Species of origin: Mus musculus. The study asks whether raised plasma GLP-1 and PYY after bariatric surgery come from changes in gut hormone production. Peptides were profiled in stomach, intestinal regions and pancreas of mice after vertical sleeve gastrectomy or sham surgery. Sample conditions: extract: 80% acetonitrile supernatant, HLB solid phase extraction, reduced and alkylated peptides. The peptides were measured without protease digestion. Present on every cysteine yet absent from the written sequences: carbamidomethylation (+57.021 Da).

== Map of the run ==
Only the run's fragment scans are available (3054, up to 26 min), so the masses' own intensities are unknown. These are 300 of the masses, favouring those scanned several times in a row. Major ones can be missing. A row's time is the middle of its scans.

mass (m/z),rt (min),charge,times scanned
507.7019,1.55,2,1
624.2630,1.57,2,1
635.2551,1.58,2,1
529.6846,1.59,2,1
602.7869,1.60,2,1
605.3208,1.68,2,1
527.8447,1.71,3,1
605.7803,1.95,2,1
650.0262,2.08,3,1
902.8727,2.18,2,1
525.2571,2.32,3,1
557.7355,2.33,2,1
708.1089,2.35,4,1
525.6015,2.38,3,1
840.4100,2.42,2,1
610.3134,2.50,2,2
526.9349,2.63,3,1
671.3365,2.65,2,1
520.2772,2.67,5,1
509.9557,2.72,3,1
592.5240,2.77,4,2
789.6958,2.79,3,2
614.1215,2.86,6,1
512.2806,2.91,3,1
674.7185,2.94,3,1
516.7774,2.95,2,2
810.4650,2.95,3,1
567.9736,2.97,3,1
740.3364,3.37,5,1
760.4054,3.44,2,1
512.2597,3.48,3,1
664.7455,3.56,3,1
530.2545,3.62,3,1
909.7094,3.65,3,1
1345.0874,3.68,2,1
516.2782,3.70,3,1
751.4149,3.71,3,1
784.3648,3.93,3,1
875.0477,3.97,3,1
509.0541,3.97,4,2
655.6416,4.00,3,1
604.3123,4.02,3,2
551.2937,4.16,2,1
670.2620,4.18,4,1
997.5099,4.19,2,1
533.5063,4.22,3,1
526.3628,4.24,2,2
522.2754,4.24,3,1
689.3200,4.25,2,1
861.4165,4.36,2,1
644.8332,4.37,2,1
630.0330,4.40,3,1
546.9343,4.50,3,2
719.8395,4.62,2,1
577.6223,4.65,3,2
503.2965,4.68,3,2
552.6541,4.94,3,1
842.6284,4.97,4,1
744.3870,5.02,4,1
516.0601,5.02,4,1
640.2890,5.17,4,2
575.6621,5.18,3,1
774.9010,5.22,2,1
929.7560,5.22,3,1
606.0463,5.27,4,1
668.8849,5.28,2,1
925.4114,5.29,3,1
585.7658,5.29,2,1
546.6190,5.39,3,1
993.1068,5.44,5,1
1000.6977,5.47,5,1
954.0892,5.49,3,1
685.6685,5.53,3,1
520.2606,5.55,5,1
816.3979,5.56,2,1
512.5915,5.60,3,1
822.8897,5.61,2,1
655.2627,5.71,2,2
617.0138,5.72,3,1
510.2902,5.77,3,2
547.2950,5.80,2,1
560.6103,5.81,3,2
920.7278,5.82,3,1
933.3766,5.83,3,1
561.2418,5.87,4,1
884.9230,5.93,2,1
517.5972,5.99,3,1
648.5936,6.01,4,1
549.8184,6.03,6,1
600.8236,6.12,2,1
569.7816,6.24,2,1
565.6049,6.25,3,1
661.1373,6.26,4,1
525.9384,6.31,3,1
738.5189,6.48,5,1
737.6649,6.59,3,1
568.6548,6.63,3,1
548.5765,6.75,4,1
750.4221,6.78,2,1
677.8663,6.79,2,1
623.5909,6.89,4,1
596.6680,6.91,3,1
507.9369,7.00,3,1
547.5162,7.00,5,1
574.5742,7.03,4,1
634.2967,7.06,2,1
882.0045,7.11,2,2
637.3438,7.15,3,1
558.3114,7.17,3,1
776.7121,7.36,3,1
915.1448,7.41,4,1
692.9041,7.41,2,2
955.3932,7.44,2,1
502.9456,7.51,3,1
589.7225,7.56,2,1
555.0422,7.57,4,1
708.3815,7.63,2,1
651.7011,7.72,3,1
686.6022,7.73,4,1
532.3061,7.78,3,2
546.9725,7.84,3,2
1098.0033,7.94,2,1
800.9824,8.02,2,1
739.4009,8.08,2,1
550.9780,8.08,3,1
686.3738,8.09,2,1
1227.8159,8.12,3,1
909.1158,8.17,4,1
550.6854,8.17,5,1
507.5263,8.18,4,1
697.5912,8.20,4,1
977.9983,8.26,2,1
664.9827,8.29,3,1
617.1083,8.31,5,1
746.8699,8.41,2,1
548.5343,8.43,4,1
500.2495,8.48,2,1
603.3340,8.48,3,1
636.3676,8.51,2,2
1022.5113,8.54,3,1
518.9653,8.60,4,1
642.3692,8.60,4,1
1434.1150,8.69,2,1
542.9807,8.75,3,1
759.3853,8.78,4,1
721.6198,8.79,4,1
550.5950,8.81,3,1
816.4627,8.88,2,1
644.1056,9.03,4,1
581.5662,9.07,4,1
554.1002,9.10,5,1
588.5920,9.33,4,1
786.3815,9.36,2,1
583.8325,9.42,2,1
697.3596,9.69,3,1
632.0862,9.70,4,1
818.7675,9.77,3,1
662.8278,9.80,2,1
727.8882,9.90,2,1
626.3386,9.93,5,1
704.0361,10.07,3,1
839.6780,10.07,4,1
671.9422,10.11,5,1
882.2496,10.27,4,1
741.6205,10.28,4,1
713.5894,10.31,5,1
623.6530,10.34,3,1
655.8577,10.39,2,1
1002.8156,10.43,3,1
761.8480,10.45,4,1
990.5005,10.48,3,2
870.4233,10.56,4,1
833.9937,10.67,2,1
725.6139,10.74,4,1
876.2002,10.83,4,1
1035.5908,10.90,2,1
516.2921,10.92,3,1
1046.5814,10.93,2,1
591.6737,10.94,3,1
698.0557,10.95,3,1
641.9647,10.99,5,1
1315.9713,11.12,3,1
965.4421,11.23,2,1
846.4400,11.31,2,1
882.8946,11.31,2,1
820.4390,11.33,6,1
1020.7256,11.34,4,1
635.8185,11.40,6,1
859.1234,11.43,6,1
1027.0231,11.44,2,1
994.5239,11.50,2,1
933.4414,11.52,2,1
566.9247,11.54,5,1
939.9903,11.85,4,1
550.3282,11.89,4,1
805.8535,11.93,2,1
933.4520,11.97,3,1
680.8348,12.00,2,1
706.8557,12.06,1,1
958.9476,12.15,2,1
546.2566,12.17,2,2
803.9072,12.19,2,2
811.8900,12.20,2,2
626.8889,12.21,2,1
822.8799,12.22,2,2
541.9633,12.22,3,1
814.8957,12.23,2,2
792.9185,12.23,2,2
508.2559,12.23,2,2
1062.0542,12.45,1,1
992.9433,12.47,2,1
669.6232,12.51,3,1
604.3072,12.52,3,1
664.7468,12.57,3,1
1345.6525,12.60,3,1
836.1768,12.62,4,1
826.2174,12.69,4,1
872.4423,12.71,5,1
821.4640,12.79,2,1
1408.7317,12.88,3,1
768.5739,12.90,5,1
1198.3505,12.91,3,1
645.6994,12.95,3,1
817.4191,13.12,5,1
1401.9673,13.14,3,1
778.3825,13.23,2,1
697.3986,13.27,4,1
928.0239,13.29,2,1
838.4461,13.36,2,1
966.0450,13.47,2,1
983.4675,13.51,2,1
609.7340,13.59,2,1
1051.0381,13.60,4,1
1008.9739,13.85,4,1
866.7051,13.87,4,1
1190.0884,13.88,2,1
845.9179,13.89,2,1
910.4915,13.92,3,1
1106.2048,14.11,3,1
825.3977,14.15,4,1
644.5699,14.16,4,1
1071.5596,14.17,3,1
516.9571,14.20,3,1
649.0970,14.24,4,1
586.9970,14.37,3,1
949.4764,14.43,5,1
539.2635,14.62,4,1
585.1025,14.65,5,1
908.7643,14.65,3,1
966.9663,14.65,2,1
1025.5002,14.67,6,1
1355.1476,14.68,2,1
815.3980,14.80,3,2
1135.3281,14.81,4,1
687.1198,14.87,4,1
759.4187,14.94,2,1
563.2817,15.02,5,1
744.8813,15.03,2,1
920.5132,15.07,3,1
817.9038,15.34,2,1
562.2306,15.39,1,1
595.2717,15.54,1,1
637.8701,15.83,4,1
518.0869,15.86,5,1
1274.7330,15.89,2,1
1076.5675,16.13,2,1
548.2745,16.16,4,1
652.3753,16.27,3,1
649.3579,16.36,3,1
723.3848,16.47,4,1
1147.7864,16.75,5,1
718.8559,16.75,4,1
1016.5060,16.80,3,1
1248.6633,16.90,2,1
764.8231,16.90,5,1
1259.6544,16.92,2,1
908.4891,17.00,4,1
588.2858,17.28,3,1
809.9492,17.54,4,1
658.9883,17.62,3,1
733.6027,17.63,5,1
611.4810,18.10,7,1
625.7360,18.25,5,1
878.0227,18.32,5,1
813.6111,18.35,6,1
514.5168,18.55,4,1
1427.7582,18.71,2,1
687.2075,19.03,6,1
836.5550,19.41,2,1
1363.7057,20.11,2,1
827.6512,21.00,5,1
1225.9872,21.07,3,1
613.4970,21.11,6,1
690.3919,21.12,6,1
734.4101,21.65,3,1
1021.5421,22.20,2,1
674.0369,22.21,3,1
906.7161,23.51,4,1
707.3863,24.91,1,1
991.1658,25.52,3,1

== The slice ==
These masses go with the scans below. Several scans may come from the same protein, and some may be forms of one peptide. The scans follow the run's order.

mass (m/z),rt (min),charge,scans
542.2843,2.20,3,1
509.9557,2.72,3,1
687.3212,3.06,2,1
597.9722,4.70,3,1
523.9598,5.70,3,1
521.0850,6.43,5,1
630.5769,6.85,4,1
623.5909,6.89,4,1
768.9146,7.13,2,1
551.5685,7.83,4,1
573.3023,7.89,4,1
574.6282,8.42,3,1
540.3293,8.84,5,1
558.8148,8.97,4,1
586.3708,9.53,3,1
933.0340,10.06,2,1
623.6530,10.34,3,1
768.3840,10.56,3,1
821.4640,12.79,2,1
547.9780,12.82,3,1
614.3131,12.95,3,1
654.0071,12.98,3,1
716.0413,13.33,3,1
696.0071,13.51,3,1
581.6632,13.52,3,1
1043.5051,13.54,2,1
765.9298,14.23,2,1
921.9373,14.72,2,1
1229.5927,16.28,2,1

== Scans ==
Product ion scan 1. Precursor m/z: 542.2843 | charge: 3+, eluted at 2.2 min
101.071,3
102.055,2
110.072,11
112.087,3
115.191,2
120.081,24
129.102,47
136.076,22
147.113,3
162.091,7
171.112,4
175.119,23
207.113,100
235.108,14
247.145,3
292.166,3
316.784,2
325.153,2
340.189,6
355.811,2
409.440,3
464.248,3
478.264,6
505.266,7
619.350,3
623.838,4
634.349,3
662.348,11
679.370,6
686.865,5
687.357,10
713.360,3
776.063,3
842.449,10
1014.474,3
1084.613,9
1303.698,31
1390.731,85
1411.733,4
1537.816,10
Peptide: SFSGYKIYPGHGRR
Confidence in the match: 0.99
Other possibilities: none in contention
From: Large ribosomal subunit protein eL24 (Rpl24, Q8BP67)
Annotation:
207.113  a(2)+
1390.731  y(12)+
1303.698  y(11)+
120.081  imm F
175.119  y(1)+
136.076  imm Y
235.108  b(2)+
110.072  imm H
662.348  y(6)-NH3+
842.449  y(7)+
1537.816  y(13)+
687.357  y(12)-NH3++
505.266  PGHGR internal
679.370  y(6)+
478.264  y(8)++
340.189  y(6)++
686.865  y(12)-H2O++
623.838  y(10)++
464.248  y(12)+++
292.166  YK internal
112.087  imm R-NH3

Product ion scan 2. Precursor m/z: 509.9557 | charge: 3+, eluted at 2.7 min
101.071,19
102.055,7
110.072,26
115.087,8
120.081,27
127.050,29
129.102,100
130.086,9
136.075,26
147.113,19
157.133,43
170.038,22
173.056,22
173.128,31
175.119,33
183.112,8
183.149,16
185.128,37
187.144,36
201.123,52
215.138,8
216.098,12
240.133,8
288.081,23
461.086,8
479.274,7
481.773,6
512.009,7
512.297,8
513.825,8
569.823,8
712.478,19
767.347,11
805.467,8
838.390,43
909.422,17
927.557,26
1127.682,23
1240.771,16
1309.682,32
Peptide: GDDLTVTNPKRIAK
Confidence in the match: 0.99
Other possibilities: none in contention
From: Alpha-enolase (Eno1, P17182)
Annotation:
129.102  y(1)-H2O+
201.123  y(2)-NH3+
927.557  y(8)+
1127.682  y(10)+
288.081  b(3)+
173.056  b(2)+
712.478  y(6)+
147.113  y(1)+
1240.771  y(11)+
130.086  y(1)-NH3+
513.825  y(9)++

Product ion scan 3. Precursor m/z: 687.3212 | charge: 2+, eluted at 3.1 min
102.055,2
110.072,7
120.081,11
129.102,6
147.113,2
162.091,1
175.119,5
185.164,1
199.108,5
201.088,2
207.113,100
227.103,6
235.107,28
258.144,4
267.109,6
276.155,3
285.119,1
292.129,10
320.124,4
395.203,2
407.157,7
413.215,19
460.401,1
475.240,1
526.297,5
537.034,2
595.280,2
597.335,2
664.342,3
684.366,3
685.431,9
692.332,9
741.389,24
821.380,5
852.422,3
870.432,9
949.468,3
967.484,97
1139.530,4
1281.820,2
Peptide: SFGDPEGSALHEK
Confidence in the match: 0.99
Other possibilities: none in contention
From: Alpha-defensin 20 (Defa20, Q45VN2)
Annotation:
207.113  a(2)+
967.484  y(9)+
235.107  b(2)+
741.389  y(7)+
413.215  y(3)+
120.081  imm F
292.129  b(3)+
870.432  y(8)+
407.157  b(4)+
110.072  imm H
227.103  PE internal
129.102  y(1)-H2O+
267.109  HE internal
526.297  y(4)+
199.108  PE-CO internal
320.124  FGD internal
1139.530  y(11)+
258.144  y(2)-H2O+
276.155  y(2)+
852.422  y(8)-H2O+
684.366  y(6)+
949.468  y(9)-H2O+
102.055  imm E
597.335  y(5)+
147.113  y(1)+
395.203  y(3)-H2O+
475.240  y(9)-H2O++

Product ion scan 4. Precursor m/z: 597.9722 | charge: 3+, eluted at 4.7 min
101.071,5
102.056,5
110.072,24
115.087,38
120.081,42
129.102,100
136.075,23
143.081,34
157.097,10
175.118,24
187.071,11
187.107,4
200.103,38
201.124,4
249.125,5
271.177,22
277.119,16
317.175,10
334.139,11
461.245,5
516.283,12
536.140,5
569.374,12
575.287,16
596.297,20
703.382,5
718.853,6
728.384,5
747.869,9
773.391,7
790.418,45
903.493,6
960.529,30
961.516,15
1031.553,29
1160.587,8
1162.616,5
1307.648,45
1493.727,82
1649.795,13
Peptide: AAGVGEFEAGISKNGQTR
Confidence in the match: 0.99
Other possibilities: none in contention
From: Elongation factor 1-alpha 1 (Eef1a1, P10126) (or a close relative)
Annotation:
129.102  GV-CO internal
1493.727  y(14)+
790.418  y(7)+
1307.648  y(12)+
120.081  imm F
115.087  a(2)+
200.103  b(3)+
143.081  b(2)+
960.529  y(9)+
1031.553  y(10)+
175.118  y(1)+
277.119  EF internal
575.287  y(5)+
1649.795  y(16)+
516.283  y(10)++
334.139  GEF internal
187.071  GE internal
157.097  GV internal
1160.587  y(11)+
773.391  y(7)-NH3+
903.493  y(8)+
718.853  y(13)++
102.056  imm E
101.071  imm Q
461.245  y(4)+
249.125  EF-CO internal
703.382  y(6)+
201.124  IS internal

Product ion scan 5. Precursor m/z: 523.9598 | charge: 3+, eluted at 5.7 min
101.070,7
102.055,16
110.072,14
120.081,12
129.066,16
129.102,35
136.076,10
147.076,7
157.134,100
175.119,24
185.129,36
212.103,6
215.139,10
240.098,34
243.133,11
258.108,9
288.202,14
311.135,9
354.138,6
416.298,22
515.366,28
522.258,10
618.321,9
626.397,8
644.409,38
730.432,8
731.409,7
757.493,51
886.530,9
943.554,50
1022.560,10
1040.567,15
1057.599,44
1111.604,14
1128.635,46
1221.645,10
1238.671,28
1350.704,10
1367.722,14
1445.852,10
Peptide: ALEQANGELEVKIR
Confidence in the match: 0.99
Other possibilities: none in contention
From: Keratin, type I cytoskeletal 19 (Krt19, P19001) (or a close relative)
Annotation:
157.134  a(2)+
757.493  y(6)+
943.554  y(8)+
1128.635  y(10)+
1057.599  y(9)+
644.409  y(5)+
185.129  b(2)+
240.098  EQ-H2O internal
515.366  y(4)+
175.119  y(1)+
416.298  y(3)+
102.055  imm E
1040.567  y(9)-NH3+
1111.604  y(10)-NH3+
288.202  y(2)+
1367.722  y(12)-H2O+
243.133  LE internal
215.139  LE-CO internal
258.108  EQ internal
886.530  y(7)+
626.397  y(5)-H2O+
101.070  imm Q

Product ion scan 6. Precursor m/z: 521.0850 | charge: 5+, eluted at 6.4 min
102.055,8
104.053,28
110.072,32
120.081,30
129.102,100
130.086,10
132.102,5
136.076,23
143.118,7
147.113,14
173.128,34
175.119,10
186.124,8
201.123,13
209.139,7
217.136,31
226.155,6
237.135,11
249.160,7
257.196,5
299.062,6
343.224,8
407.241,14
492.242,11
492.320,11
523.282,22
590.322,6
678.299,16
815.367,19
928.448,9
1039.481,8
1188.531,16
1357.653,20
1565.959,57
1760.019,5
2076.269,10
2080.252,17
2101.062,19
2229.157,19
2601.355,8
Peptide: MLKKPKFELGKLMELHGEGGSSGK
Confidence in the match: 0.90
Other possibilities: none in contention
From: Small ribosomal subunit protein eS1 (Rps3a, P97351)
Annotation:
129.102  y(1)-H2O+
110.072  imm H
217.136  a(2)+
120.081  imm F
104.053  imm M
2229.157  y(21)+
2101.062  y(20)+
815.367  y(9)+
1188.531  y(12)+
678.299  y(8)+
147.113  y(1)+
492.242  y(6)+
130.086  y(1)-NH3+
928.448  y(10)+
102.055  imm E
1039.481  y(11)-H2O+
186.124  y(2)-H2O+

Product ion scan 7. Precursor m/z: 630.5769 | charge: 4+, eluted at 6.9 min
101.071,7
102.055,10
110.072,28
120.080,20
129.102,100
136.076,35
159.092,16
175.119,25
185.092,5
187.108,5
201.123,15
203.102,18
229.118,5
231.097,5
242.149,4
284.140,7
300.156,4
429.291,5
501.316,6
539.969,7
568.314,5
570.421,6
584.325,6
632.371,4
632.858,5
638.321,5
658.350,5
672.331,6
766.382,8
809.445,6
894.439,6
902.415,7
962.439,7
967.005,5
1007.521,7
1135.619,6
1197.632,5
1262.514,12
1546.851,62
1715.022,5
Peptide: TEKDLAEDAPWKKIQQNTFTR
Confidence in the match: 0.99
Other possibilities: none in contention
From: Filamin-A (Flna, Q8BTM8) (or a close relative)
Annotation:
1546.851  y(12)+
175.119  y(1)+
120.080  imm F
203.102  a(2)+
159.092  imm W
201.123  DL-CO internal
102.055  imm E
766.382  y(6)+
101.071  imm Q
284.140  PW internal
1007.521  y(8)+
539.969  y(13)+++
902.415  b(8)+
1135.619  y(9)+
809.445  y(13)++
894.439  y(7)+
658.350  b(6)+
231.097  b(2)+
967.005  y(16)++
638.321  y(5)+
568.314  y(9)++
229.118  DL internal
300.156  DLA internal
632.371  y(10)++
242.149  IQ internal

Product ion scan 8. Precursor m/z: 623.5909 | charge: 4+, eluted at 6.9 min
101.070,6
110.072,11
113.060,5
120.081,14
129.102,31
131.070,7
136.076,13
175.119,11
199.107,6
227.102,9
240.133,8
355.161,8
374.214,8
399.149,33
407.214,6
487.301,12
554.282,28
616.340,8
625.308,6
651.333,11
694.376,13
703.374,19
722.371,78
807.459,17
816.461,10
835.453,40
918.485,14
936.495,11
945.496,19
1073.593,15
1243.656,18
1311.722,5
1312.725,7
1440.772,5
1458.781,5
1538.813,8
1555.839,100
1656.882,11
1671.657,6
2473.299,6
Peptide: [+42.0106]-AHRFPALTPEQKKELSEIAQR
Confidence in the match: 0.99
Other possibilities: none in contention
From: Fructose-bisphosphate aldolase B (Aldob, Q91Y97)
Annotation:
1555.839  y(13)+
722.371  b(6)+
835.453  b(7)+
554.282  b(4)+
945.496  y(8)+
703.374  y(6)+
807.459  a(7)+
1073.593  y(9)+
120.081  imm F
918.485  b(8)-H2O+
694.376  a(6)+
487.301  y(4)+
175.119  y(1)+
1656.882  y(14)+
651.333  b(5)+
936.495  b(8)+
110.072  imm H
816.461  y(7)+
227.102  PE internal
355.161  PEQ internal
374.214  y(3)+
1538.813  y(13)-NH3+
616.340  y(5)+
1312.725  y(11)-NH3+
407.214  b(3)+
101.070  imm Q
199.107  TP internal
1311.722  y(11)-H2O+
1440.772  y(12)-H2O+
1458.781  y(12)+

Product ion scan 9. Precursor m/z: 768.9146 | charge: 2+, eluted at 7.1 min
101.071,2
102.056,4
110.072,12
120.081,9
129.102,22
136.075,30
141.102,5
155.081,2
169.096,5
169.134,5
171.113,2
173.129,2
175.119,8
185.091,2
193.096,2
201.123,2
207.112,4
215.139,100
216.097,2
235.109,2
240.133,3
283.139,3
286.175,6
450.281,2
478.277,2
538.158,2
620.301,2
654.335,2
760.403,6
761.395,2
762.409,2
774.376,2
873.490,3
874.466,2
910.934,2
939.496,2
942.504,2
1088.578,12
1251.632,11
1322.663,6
Peptide: ILNHPGQISAGYAPV
Confidence in the match: 0.90
Other possibilities: none in contention
From: Elongation factor 1-alpha 1 (Eef1a1, P10126)
Annotation:
215.139  y(2)+
136.075  imm Y
110.072  imm H
1088.578  b(11)+
1251.632  b(12)+
286.175  y(3)+
1322.663  b(13)+
760.403  b(7)+
169.096  AP internal
141.102  AP-CO internal
207.112  YA-CO internal
873.490  b(8)+
283.139  PGQ internal
942.504  b(9)-H2O+
101.071  imm Q
216.097  SAG internal
450.281  a(4)+
155.081  PG internal
478.277  b(4)+
173.129  IS-CO internal
235.109  YA internal
201.123  IS internal

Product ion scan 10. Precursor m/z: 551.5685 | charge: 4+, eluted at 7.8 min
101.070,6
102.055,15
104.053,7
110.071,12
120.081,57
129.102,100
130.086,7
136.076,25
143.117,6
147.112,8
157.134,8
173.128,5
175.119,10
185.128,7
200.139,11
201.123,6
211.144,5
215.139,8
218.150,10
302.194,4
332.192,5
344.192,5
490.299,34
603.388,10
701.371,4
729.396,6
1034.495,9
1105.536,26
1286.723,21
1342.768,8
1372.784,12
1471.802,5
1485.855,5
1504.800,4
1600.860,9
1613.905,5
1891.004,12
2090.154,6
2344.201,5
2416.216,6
Peptide: LAKYNQILRIEEELGSKAK
Confidence in the match: 0.99
Other possibilities: none in contention
From: Alpha-enolase (Eno1, P17182)
Annotation:
129.102  y(1)-H2O+
490.299  y(5)+
136.076  imm Y
102.055  imm E
1372.784  y(12)+
1891.004  y(16)+
200.139  y(2)-H2O+
218.150  y(2)+
603.388  y(6)+
1600.860  b(13)+
147.112  y(1)+
1342.768  b(11)+
157.134  a(2)+
185.128  b(2)+
130.086  y(1)-NH3+
101.070  imm Q
201.123  y(2)-NH3+
2090.154  y(18)+
344.192  GSKA internal
1613.905  y(14)+
1471.802  b(12)+
1485.855  y(13)+
302.194  y(6)++
701.371  b(6)-NH3+

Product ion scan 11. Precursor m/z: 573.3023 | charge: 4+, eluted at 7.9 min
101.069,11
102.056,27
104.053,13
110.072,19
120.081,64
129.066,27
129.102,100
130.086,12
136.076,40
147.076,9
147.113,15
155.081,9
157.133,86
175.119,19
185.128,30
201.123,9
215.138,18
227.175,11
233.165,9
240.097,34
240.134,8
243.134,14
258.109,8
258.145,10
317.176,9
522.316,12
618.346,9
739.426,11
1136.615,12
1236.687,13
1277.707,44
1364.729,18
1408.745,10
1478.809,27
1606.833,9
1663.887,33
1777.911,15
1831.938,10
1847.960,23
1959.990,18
Compared with scan 5, this peptide measures about 720.32 Da heavier. Recurring here: scan 5's b(2)+. Shifted by that mass: scan 5's y(3)+ to 1136.615 (y(8)+ here), y(5)+ to 1364.729 (y(10)+ here), y(7)+ to 1606.833 (y(12)+ here), y(8)+ to 1663.887 (y(13)+ here), y(9)+ to 1777.911 (y(14)+ here).
Peptide: ALEQANGELEVKIRDWYQK
Confidence in the match: 0.99
Other possibilities: none in contention
From: Keratin, type I cytoskeletal 19 (Krt19, P19001) (or a close relative)
Annotation:
129.102  y(1)-H2O+
157.133  a(2)+
136.076  imm Y
1663.887  y(13)+
185.128  b(2)+
102.056  imm E
1959.990  y(16)-NH3+
1364.729  y(10)+
147.113  y(1)+
1777.911  y(14)+
130.086  y(1)-NH3+
1136.615  y(8)+
258.145  y(2)-NH3+
1831.938  y(15)-NH3+
618.346  y(9)++
1606.833  y(12)+

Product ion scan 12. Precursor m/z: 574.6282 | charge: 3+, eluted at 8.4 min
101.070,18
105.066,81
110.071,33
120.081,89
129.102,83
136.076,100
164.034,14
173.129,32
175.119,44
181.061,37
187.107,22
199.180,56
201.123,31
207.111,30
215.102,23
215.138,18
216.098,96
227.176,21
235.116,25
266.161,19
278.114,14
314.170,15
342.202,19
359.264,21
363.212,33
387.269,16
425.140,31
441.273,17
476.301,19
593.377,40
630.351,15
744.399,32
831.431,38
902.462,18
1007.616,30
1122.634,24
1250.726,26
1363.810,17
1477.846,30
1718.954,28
Peptide: SQFSLTNGMYPHKLV
Confidence in the match: 0.60
Other possibilities: none in contention
From: Large ribosomal subunit protein eL6 (Rpl6, P47911), if the peptide is right
Annotation:
136.076  imm Y
216.098  b(2)+
120.081  imm F
593.377  y(5)+
110.071  imm H
363.212  PHK internal
359.264  y(3)+
476.301  PHKL internal
101.070  imm Q

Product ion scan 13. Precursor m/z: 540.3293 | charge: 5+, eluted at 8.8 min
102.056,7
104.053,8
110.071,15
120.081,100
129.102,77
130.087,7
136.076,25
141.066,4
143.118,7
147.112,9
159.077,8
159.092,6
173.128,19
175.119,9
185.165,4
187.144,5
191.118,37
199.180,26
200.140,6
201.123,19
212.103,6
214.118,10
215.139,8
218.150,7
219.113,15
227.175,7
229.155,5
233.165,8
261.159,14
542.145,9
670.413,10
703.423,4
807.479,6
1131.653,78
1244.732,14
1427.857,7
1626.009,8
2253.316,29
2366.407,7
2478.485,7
Peptide: AFLIEEQKIVVKVLKAQAQSQKAK
Confidence in the match: 0.90
Other possibilities: none in contention
From: Large ribosomal subunit protein eL34 (Rpl34, Q9D1R9)
Annotation:
120.081  imm F
129.102  y(1)-H2O+
191.118  a(2)+
2253.316  y(20)+
201.123  y(2)-NH3+
219.113  b(2)+
670.413  b(18)+++
147.112  y(1)+
1626.009  y(15)+
2366.407  y(21)+
102.056  imm E
218.150  y(2)+
1427.857  y(13)+
130.087  y(1)-NH3+
200.140  y(2)-H2O+

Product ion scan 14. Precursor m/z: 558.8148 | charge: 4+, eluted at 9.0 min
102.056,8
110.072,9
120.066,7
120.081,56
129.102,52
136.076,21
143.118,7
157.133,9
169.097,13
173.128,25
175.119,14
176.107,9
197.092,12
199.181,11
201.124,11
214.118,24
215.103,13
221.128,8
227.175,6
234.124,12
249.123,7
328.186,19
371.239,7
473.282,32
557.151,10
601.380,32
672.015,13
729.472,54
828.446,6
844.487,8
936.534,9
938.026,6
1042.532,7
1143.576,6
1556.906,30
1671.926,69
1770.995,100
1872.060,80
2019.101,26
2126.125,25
Peptide: VNFTVDQIRAIMDKKANIR
Confidence in the match: 0.99
Other possibilities: none in contention
From: Elongation factor 2 (Eef2, P58252)
Annotation:
1770.995  y(15)+
1872.060  y(16)+
1671.926  y(14)+
120.081  imm F
729.472  y(6)+
473.282  y(4)+
601.380  y(5)+
1556.906  y(13)+
2019.101  y(17)+
173.128  TV-CO internal
214.118  b(2)+
175.119  y(1)+
215.103  VD internal
197.092  b(2)-NH3+
201.124  TV internal
936.534  y(16)++
221.128  FT-CO internal
844.487  y(7)+
249.123  FT internal

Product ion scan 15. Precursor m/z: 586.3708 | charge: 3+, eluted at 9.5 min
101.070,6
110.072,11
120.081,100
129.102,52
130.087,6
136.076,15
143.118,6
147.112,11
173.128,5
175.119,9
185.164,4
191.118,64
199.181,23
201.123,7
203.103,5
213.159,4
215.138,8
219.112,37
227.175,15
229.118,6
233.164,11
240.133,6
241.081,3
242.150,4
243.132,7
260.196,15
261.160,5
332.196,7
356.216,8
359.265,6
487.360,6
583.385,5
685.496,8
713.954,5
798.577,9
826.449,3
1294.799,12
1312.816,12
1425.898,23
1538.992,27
Relative to scan 13, this peptide measures about 940.52 Da lighter. Shared peaks include that scan's b(2)+ and y(1)+. Shifted by that mass: scan 13's y(15)+ to 685.496 (y(6)+ here), y(20)+ to 1312.816 (y(11)+ here), y(21)+ to 1425.898 (y(12)+ here).
Peptide: AFLIEEQKIVVKVLK
Confidence in the match: 0.99
Other possibilities: none in contention
From: Large ribosomal subunit protein eL34 (Rpl34, Q9D1R9)
Annotation:
120.081  imm F
191.118  a(2)+
129.102  y(1)-H2O+
219.112  b(2)+
1538.992  y(13)+
1425.898  y(12)+
199.181  LI-CO internal
260.196  y(2)+
227.175  LI internal
1294.799  y(11)-H2O+
1312.816  y(11)+
147.112  y(1)+
233.164  FL-CO internal
798.577  y(7)+
215.138  IE-CO internal
685.496  y(6)+
356.216  LIE internal
243.132  IE internal
332.196  b(3)+
487.360  y(4)+
359.265  y(3)+
101.070  imm Q
130.087  y(1)-NH3+
261.160  FL internal
583.385  y(10)-H2O++
213.159  IV internal
185.164  IV-CO internal

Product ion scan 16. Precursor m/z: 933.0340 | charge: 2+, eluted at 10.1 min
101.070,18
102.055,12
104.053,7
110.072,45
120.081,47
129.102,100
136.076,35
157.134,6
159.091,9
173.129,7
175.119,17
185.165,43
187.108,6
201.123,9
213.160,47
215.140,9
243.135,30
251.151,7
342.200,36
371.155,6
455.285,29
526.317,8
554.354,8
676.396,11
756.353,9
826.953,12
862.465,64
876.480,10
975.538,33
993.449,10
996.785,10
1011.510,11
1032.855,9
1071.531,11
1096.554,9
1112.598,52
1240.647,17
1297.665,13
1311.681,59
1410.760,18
Peptide: LVLEVAQHLGESTVRTI
Confidence in the match: 0.98
Other possibilities: none in contention
From: ATP synthase F(1) complex catalytic subunit beta, mitochondrial (Atp5f1b, P56480)
Annotation:
862.465  y(8)+
1311.681  y(12)+
1112.598  y(10)+
213.160  b(2)+
110.072  imm H
185.165  a(2)+
342.200  VLE internal
975.538  y(9)+
243.135  LE internal
455.285  b(4)+
1410.760  y(13)+
101.070  imm Q
1240.647  y(11)+
102.055  imm E
826.953  y(15)++
676.396  y(6)+
876.480  y(16)++
201.123  TV internal
215.140  y(2)-H2O+
554.354  b(5)+
173.129  TV-CO internal

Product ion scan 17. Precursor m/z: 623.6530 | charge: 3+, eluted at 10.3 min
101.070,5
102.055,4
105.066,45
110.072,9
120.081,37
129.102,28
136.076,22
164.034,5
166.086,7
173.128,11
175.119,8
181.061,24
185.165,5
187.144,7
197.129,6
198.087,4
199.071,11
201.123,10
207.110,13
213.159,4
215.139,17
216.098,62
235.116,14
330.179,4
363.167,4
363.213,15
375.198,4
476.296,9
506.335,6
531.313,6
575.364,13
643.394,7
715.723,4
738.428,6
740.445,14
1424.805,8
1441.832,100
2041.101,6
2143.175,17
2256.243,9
Peptide: SQFSLTNGMYPHKLVF
Confidence in the match: 0.90
Other possibilities: none in contention
From: Large ribosomal subunit protein eL6 (Rpl6, P47911)
Annotation:
216.098  b(2)+
120.081  imm F
136.076  imm Y
363.213  PHK internal
740.445  y(6)+
575.364  PHKLV internal
199.071  b(2)-NH3+
476.296  PHKL internal
110.072  imm H
643.394  y(5)+
166.086  y(1)+
506.335  y(4)+
101.070  imm Q
363.167  b(3)+
198.087  b(2)-H2O+

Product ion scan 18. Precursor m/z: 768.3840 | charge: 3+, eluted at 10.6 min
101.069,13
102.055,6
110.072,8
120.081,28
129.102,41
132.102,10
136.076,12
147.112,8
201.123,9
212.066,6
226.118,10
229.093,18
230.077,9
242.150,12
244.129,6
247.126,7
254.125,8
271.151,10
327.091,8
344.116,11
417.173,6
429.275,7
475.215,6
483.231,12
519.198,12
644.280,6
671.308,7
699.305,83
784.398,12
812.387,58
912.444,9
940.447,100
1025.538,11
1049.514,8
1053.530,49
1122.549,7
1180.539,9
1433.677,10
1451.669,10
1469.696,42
Peptide: NRPDSELQLSTGNGLFVNNDL
Confidence in the match: 0.99
Other possibilities: none in contention
From: Alpha-1-antitrypsin 1-1 (Serpina1a, P07758) (or a close relative)
Annotation:
940.447  b(8)+
699.305  b(6)+
812.387  b(7)+
1053.530  b(9)+
1469.696  b(14)+
120.081  imm F
229.093  NN internal
101.069  imm Q
242.150  LQ internal
483.231  b(4)+
784.398  a(7)+
1025.538  a(9)+
271.151  b(2)+
132.102  y(1)+
201.123  LS internal
230.077  ND internal
254.125  b(2)-NH3+
671.308  a(6)+
1122.549  b(10)-H2O+
247.126  y(2)+
102.055  imm E
475.215  y(4)+

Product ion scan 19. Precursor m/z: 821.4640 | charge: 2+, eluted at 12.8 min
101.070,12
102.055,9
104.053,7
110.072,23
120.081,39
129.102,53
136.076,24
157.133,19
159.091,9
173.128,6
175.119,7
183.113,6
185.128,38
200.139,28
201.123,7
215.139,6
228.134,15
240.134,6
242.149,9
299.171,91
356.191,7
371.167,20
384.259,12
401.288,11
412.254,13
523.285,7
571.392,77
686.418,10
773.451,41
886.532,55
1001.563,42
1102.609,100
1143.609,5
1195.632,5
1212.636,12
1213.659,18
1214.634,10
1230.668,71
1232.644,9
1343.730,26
Peptide: IANLQTDLSDGLRLI
Confidence in the match: 0.99
Other possibilities: none in contention
From: Filamin-A (Flna, Q8BTM8)
Annotation:
1102.609  y(10)+
299.171  b(3)+
571.392  y(5)+
1230.668  y(11)+
886.532  y(8)+
1001.563  y(9)+
773.451  y(7)+
185.128  b(2)+
200.139  NL-CO internal
157.133  a(2)+
228.134  NL internal
412.254  b(4)+
384.259  y(3)-NH3+
101.070  imm Q
401.288  y(3)+
686.418  y(6)+
242.149  LQ internal
356.191  NLQ internal
523.285  b(5)-NH3+
201.123  LS internal
183.113  LS-H2O internal
173.128  LS-CO internal

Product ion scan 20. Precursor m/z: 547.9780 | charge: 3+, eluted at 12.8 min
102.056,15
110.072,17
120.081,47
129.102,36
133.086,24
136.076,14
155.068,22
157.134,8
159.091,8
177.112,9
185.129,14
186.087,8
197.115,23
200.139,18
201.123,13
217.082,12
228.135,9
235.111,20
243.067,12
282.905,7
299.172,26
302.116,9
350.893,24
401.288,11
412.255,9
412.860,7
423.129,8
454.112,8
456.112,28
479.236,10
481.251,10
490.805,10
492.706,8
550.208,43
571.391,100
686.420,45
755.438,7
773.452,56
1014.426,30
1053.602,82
The same neutral mass as scan 19, at another charge and at about the same time. Recurring here: that scan's b(2)+, b(3)+, b(4)+, y(3)+, y(5)+, y(6)+ and y(7)+.
Peptide: IANLQTDLSDGLRLI
Confidence in the match: 0.99
Other possibilities: none in contention
From: Filamin-A (Flna, Q8BTM8)
Annotation:
571.391  y(5)+
773.452  y(7)+
686.420  y(6)+
299.172  b(3)+
185.129  b(2)+
401.288  y(3)+
412.255  b(4)+
157.134  a(2)+
755.438  y(7)-H2O+

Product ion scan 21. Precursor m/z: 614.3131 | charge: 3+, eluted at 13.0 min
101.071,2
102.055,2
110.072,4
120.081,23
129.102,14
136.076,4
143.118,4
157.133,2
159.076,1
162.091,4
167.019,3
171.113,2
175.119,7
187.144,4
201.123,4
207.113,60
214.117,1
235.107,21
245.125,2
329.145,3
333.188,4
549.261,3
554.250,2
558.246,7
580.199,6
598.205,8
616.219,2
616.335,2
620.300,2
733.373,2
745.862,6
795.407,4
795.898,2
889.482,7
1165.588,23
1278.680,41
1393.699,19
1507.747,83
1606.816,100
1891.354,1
Peptide: SFVNDIFERIASEASR
Confidence in the match: 0.99
Other possibilities: none in contention
From: Histone H2B type 1-F/J/L (H2bc7, P10853) (or a close relative)
Annotation:
1606.816  y(14)+
1507.747  y(13)+
207.113  a(2)+
1278.680  y(11)+
120.081  imm F
1165.588  y(10)+
235.107  b(2)+
1393.699  y(12)+
175.119  y(1)+
889.482  y(8)+
745.862  b(13)-H2O++
333.188  y(3)+
549.261  y(5)+
329.145  VND internal
620.300  y(6)+
102.055  imm E
245.125  y(2)-NH3+
159.076  AS internal
214.117  VN internal

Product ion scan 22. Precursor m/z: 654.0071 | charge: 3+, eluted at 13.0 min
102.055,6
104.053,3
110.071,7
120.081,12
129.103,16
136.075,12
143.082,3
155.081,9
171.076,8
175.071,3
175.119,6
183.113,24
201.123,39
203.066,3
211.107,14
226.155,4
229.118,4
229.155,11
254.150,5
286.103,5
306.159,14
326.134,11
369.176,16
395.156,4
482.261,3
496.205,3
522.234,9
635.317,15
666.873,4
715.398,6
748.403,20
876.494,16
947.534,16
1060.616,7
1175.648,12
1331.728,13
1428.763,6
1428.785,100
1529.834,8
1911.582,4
Peptide: EVDSTPGVDLAKILSEMR
Confidence in the match: 0.99
Other possibilities: none in contention
From: Keratin, type I cytoskeletal 19 (Krt19, P19001) (or a close relative)
Annotation:
1428.785  y(13)+
201.123  a(2)+
748.403  y(6)+
369.176  PGVD internal
876.494  y(7)+
947.534  y(8)+
635.317  y(5)+
306.159  y(2)+
211.107  b(2)-H2O+
1331.728  y(12)+
1175.648  y(10)+
326.134  b(3)-H2O+
155.081  PG internal
522.234  y(4)+
1529.834  y(14)+
1060.616  y(9)+
175.119  y(1)+
102.055  a(1)+
254.150  PGV internal
229.118  b(2)+
482.261  PGVDL internal
203.066  DS internal
104.053  imm M
175.071  DS-CO internal

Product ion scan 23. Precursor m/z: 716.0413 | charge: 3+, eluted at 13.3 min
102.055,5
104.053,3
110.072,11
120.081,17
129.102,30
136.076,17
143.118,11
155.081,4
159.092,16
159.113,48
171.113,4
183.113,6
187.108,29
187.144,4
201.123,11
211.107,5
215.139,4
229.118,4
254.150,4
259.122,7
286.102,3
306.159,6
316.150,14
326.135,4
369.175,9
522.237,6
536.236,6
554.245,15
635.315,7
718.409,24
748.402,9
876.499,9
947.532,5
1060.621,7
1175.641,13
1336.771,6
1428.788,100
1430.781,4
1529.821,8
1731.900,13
Against scan 22, this peptide measures about 186.10 Da heavier. The peaks in common include scan 22's y(5)+, y(6)+, y(7)+, y(8)+, y(9)+, y(10)+, y(13)+ and y(14)+.
Peptide: SVEVDSTPGVDLAKILSEMR
Confidence in the match: 0.99
Other possibilities: none in contention
From: Keratin, type I cytoskeletal 19 (Krt19, P19001) (or a close relative)
Annotation:
1428.788  y(13)+
159.113  a(2)+
187.108  b(2)+
316.150  b(3)+
1731.900  y(16)+
1175.641  y(10)+
201.123  LS internal
369.175  PGVD internal
748.402  y(6)+
876.499  y(7)+
1529.821  y(14)+
635.315  y(5)+
1060.621  y(9)+
306.159  y(2)+
522.237  y(4)+
183.113  LS-H2O internal
947.532  y(8)+
211.107  VE-H2O internal
102.055  imm E
254.150  PGV internal
155.081  PG internal
229.118  VE internal
104.053  imm M

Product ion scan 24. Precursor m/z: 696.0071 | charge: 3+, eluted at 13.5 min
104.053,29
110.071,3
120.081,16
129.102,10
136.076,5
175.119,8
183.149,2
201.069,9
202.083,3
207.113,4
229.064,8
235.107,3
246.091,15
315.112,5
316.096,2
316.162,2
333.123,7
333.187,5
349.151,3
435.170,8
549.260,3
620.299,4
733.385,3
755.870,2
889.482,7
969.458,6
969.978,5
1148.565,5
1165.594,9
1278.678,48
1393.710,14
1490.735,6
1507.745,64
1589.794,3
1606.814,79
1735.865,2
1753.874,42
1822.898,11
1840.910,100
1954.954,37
Against scan 21, the neutral mass is about 245.08 Da heavier. Recurring here: that scan's y(5)+, y(6)+, y(8)+, y(10)+, y(11)+, y(12)+, y(13)+ and y(14)+.
Peptide: MNSFVNDIFERIASEASR
Confidence in the match: 0.99
Other possibilities: none in contention
From: Histone H2B type 1-F/J/L (H2bc7, P10853) (or a close relative)
Annotation:
1840.910  y(16)+
1606.814  y(14)+
1507.745  y(13)+
1278.678  y(11)+
1753.874  y(15)+
1954.954  y(17)+
104.053  imm M
120.081  imm F
246.091  b(2)+
1393.710  y(12)+
1822.898  y(16)-H2O+
1165.594  y(10)+
175.119  y(1)+
229.064  b(2)-NH3+
889.482  y(8)+
333.123  b(3)+
969.458  y(17)-NH3++
1490.735  y(13)-NH3+
333.187  y(3)+
315.112  b(3)-H2O+
1148.565  y(10)-NH3+
207.113  SF-CO internal
620.299  y(6)+
1589.794  y(14)-NH3+
733.385  y(7)+
202.083  NS internal
549.260  y(5)+
235.107  SF internal
349.151  NSF internal
316.096  b(3)-NH3+
316.162  y(3)-NH3+
1735.865  y(15)-H2O+

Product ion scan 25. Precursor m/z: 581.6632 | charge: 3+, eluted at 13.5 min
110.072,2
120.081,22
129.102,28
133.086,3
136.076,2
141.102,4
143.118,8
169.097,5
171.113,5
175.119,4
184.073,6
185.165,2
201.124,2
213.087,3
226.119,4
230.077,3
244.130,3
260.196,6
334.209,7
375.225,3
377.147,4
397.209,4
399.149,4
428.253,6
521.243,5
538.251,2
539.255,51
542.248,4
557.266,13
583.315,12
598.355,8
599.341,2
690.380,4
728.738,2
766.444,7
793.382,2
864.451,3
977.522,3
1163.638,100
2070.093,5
Peptide: GLKEGIPALDNFLDKL
Confidence in the match: 0.90
Other possibilities: none in contention
From: Elongation factor 2 (Eef2, P58252)
Annotation:
120.081  imm F
143.118  a(2)+
598.355  b(6)+
766.444  b(8)+
260.196  y(2)+
428.253  b(4)+
171.113  b(2)+
141.102  b(3)-H2O++
397.209  EGIP internal
377.147  DNF internal
375.225  y(3)+
864.451  y(7)+
977.522  y(8)+

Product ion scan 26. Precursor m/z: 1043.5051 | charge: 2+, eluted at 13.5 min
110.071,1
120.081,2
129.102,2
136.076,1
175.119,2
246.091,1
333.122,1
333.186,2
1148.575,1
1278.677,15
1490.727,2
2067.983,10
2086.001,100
Same neutral mass as scan 24, in a different charge state and at about the same time. Shared peaks include scan 24's b(2)+, b(3)+, y(1)+, y(3)+ and y(11)+.
Peptide: MNSFVNDIFERIASEASR
Confidence in the match: 0.90
Other possibilities: none in contention
From: Histone H2B type 1-F/J/L (H2bc7, P10853) (or a close relative)
Annotation:
2086.001  precursor+
1278.677  y(11)+
175.119  y(1)+
333.186  y(3)+
1490.727  y(13)-NH3+
120.081  imm F
333.122  b(3)+
1148.575  y(10)-NH3+
246.091  b(2)+

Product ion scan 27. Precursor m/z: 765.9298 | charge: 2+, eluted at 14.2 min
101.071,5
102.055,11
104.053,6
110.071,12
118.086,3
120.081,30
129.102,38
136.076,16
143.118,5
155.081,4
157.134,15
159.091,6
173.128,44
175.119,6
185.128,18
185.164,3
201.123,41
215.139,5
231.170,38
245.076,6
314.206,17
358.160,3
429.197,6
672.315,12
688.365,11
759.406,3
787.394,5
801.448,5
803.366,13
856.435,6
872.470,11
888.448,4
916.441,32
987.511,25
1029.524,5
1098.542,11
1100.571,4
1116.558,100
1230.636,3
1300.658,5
Peptide: SILMKDLADELALV
Confidence in the match: 0.99
Other possibilities: none in contention
From: L-lactate dehydrogenase A chain (Ldha, P06151)
Annotation:
1116.558  b(10)+
173.128  a(2)+
201.123  b(2)+
231.170  y(2)+
987.511  b(9)+
185.128  LA internal
314.206  b(3)+
157.134  LA-CO internal
102.055  imm E
688.365  b(6)+
1098.542  b(10)-H2O+
245.076  DE internal
104.053  imm M
429.197  LADE internal
1300.658  b(12)+
801.448  b(7)+
358.160  DEL internal
118.086  y(1)+

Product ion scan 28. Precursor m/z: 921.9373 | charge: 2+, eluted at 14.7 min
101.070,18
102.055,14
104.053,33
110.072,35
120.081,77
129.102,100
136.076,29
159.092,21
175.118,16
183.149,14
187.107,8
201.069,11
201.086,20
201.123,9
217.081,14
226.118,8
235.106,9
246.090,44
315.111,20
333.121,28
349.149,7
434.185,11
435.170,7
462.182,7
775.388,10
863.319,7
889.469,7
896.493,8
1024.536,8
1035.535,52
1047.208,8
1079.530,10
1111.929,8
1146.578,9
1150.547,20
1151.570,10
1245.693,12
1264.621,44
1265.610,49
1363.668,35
Relative to scan 26, the neutral mass is about 243.14 Da lighter. Recurring here: that scan's b(2)+ and b(3)+. Moved by the same mass: scan 26's y(11)+ to 1035.535 (y(9)+ here).
Peptide: MNSFVNDIFERIASEA
Confidence in the match: 0.90
Other possibilities: none in contention
From: Histone H2B type 1-F/J/L (H2bc7, P10853) (or a close relative)
Annotation:
120.081  imm F
1035.535  y(9)+
1264.621  y(11)+
246.090  b(2)+
1363.668  y(12)+
104.053  imm M
333.121  b(3)+
315.111  b(3)-H2O+
1150.547  y(10)+
201.086  y(2)-H2O+
102.055  imm E
217.081  SE internal
775.388  y(7)+
235.106  SF internal
349.149  NSF internal
462.182  b(4)-H2O+

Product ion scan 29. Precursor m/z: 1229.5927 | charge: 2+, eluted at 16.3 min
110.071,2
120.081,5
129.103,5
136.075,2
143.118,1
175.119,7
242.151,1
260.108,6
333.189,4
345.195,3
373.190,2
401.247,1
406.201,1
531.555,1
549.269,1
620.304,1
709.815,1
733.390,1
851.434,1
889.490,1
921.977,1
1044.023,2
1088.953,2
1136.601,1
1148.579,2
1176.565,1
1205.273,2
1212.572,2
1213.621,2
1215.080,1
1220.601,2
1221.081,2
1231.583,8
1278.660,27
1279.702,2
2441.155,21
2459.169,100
Against scan 24, this peptide measures about 372.17 Da heavier. The peaks in common include scan 24's y(1)+, y(3)+, y(5)+, y(6)+, y(7)+ and y(8)+.
Peptide: AMGIMNSFVNDIFERIASEASR
Confidence in the match: 0.90
Other possibilities: none in contention
From: Histone H2B type 1-F/J/L (H2bc7, P10853) (or a close relative)
Annotation:
175.119  y(1)+
260.108  b(3)+
120.081  imm F
333.189  y(3)+
345.195  a(4)+
1221.081  precursor-NH3++
373.190  b(4)+
1148.579  y(10)-NH3+
1220.601  precursor-H2O++
733.390  y(7)+
889.490  y(8)+
620.304  y(6)+
549.269  y(5)+

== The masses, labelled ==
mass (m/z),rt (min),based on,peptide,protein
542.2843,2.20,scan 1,SFSGYKIYPGHGRR,Rpl24
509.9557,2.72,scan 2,GDDLTVTNPKRIAK,Eno1
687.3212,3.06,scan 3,SFGDPEGSALHEK,Defa20
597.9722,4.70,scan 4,AAGVGEFEAGISKNGQTR,Eef1a1 (or a close relative)
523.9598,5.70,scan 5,ALEQANGELEVKIR,Krt19 (or a close relative)
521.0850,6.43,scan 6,MLKKPKFELGKLMELHGEGGSSGK,Rps3a
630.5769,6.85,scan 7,TEKDLAEDAPWKKIQQNTFTR,Flna (or a close relative)
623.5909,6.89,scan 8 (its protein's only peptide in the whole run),[+42.0106]-AHRFPALTPEQKKELSEIAQR,Aldob (rests on one peptide)
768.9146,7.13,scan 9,ILNHPGQISAGYAPV,Eef1a1
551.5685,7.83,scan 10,LAKYNQILRIEEELGSKAK,Eno1
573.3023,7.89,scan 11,ALEQANGELEVKIRDWYQK,Krt19 (or a close relative)
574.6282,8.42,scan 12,SQFSLTNGMYPHKLV (uncertain),"Rpl6, if the peptide is right"
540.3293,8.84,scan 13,AFLIEEQKIVVKVLKAQAQSQKAK,Rpl34
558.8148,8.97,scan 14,VNFTVDQIRAIMDKKANIR,Eef2
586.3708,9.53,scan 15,AFLIEEQKIVVKVLK,Rpl34
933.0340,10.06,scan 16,LVLEVAQHLGESTVRTI,Atp5f1b
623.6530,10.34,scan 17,SQFSLTNGMYPHKLVF,Rpl6
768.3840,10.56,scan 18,NRPDSELQLSTGNGLFVNNDL,Serpina1a (or a close relative)
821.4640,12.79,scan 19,IANLQTDLSDGLRLI,Flna
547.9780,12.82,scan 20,IANLQTDLSDGLRLI,Flna
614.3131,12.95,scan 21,SFVNDIFERIASEASR,H2bc7 (or a close relative)
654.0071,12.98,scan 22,EVDSTPGVDLAKILSEMR,Krt19 (or a close relative)
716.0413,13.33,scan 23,SVEVDSTPGVDLAKILSEMR,Krt19 (or a close relative)
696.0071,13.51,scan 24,MNSFVNDIFERIASEASR,H2bc7 (or a close relative)
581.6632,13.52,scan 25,GLKEGIPALDNFLDKL,Eef2
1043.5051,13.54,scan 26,MNSFVNDIFERIASEASR,H2bc7 (or a close relative)
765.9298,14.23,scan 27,SILMKDLADELALV,Ldha
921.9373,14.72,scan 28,MNSFVNDIFERIASEA,H2bc7 (or a close relative)
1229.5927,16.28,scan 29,AMGIMNSFVNDIFERIASEASR,H2bc7 (or a close relative)

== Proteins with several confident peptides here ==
- Scans 2 and 10: 2 peptides of Alpha-enolase (Eno1, P17182). These scans cover residues 317-330 and 404-422 of its 434 residues.
- Scans 4 and 9: 2 peptides of Elongation factor 1-alpha 1 (Eef1a1, P10126). These scans cover residues 117-134 and 346-360 of its 462 residues. 1 of the peptides could also come from a close relative.
- Scans 5, 11, 22 and 23: 4 peptides of Keratin, type I cytoskeletal 19 (Krt19, P19001). These scans cover residues 103-121 and 237-256 of its 403 residues.
- Scans 7, 19 and 20: 2 peptides of Filamin-A (Flna, Q8BTM8). These scans cover residues 31-51 and 64-78 of its 2647 residues. 1 of the peptides could also come from a close relative.
- Scans 13 and 15: 2 peptides of Large ribosomal subunit protein eL34 (Rpl34, Q9D1R9). These scans cover residues 94-117 of its 117 residues.
- Scans 14 and 25: 2 peptides of Elongation factor 2 (Eef2, P58252). These scans cover residues 2-20 and 843-858 of its 858 residues.
- Scans 21, 24, 26, 28 and 29: 4 peptides of Histone H2B type 1-F/J/L (H2bc7, P10853). These scans cover residues 59-80 of its 126 residues. Each could also come from a close relative.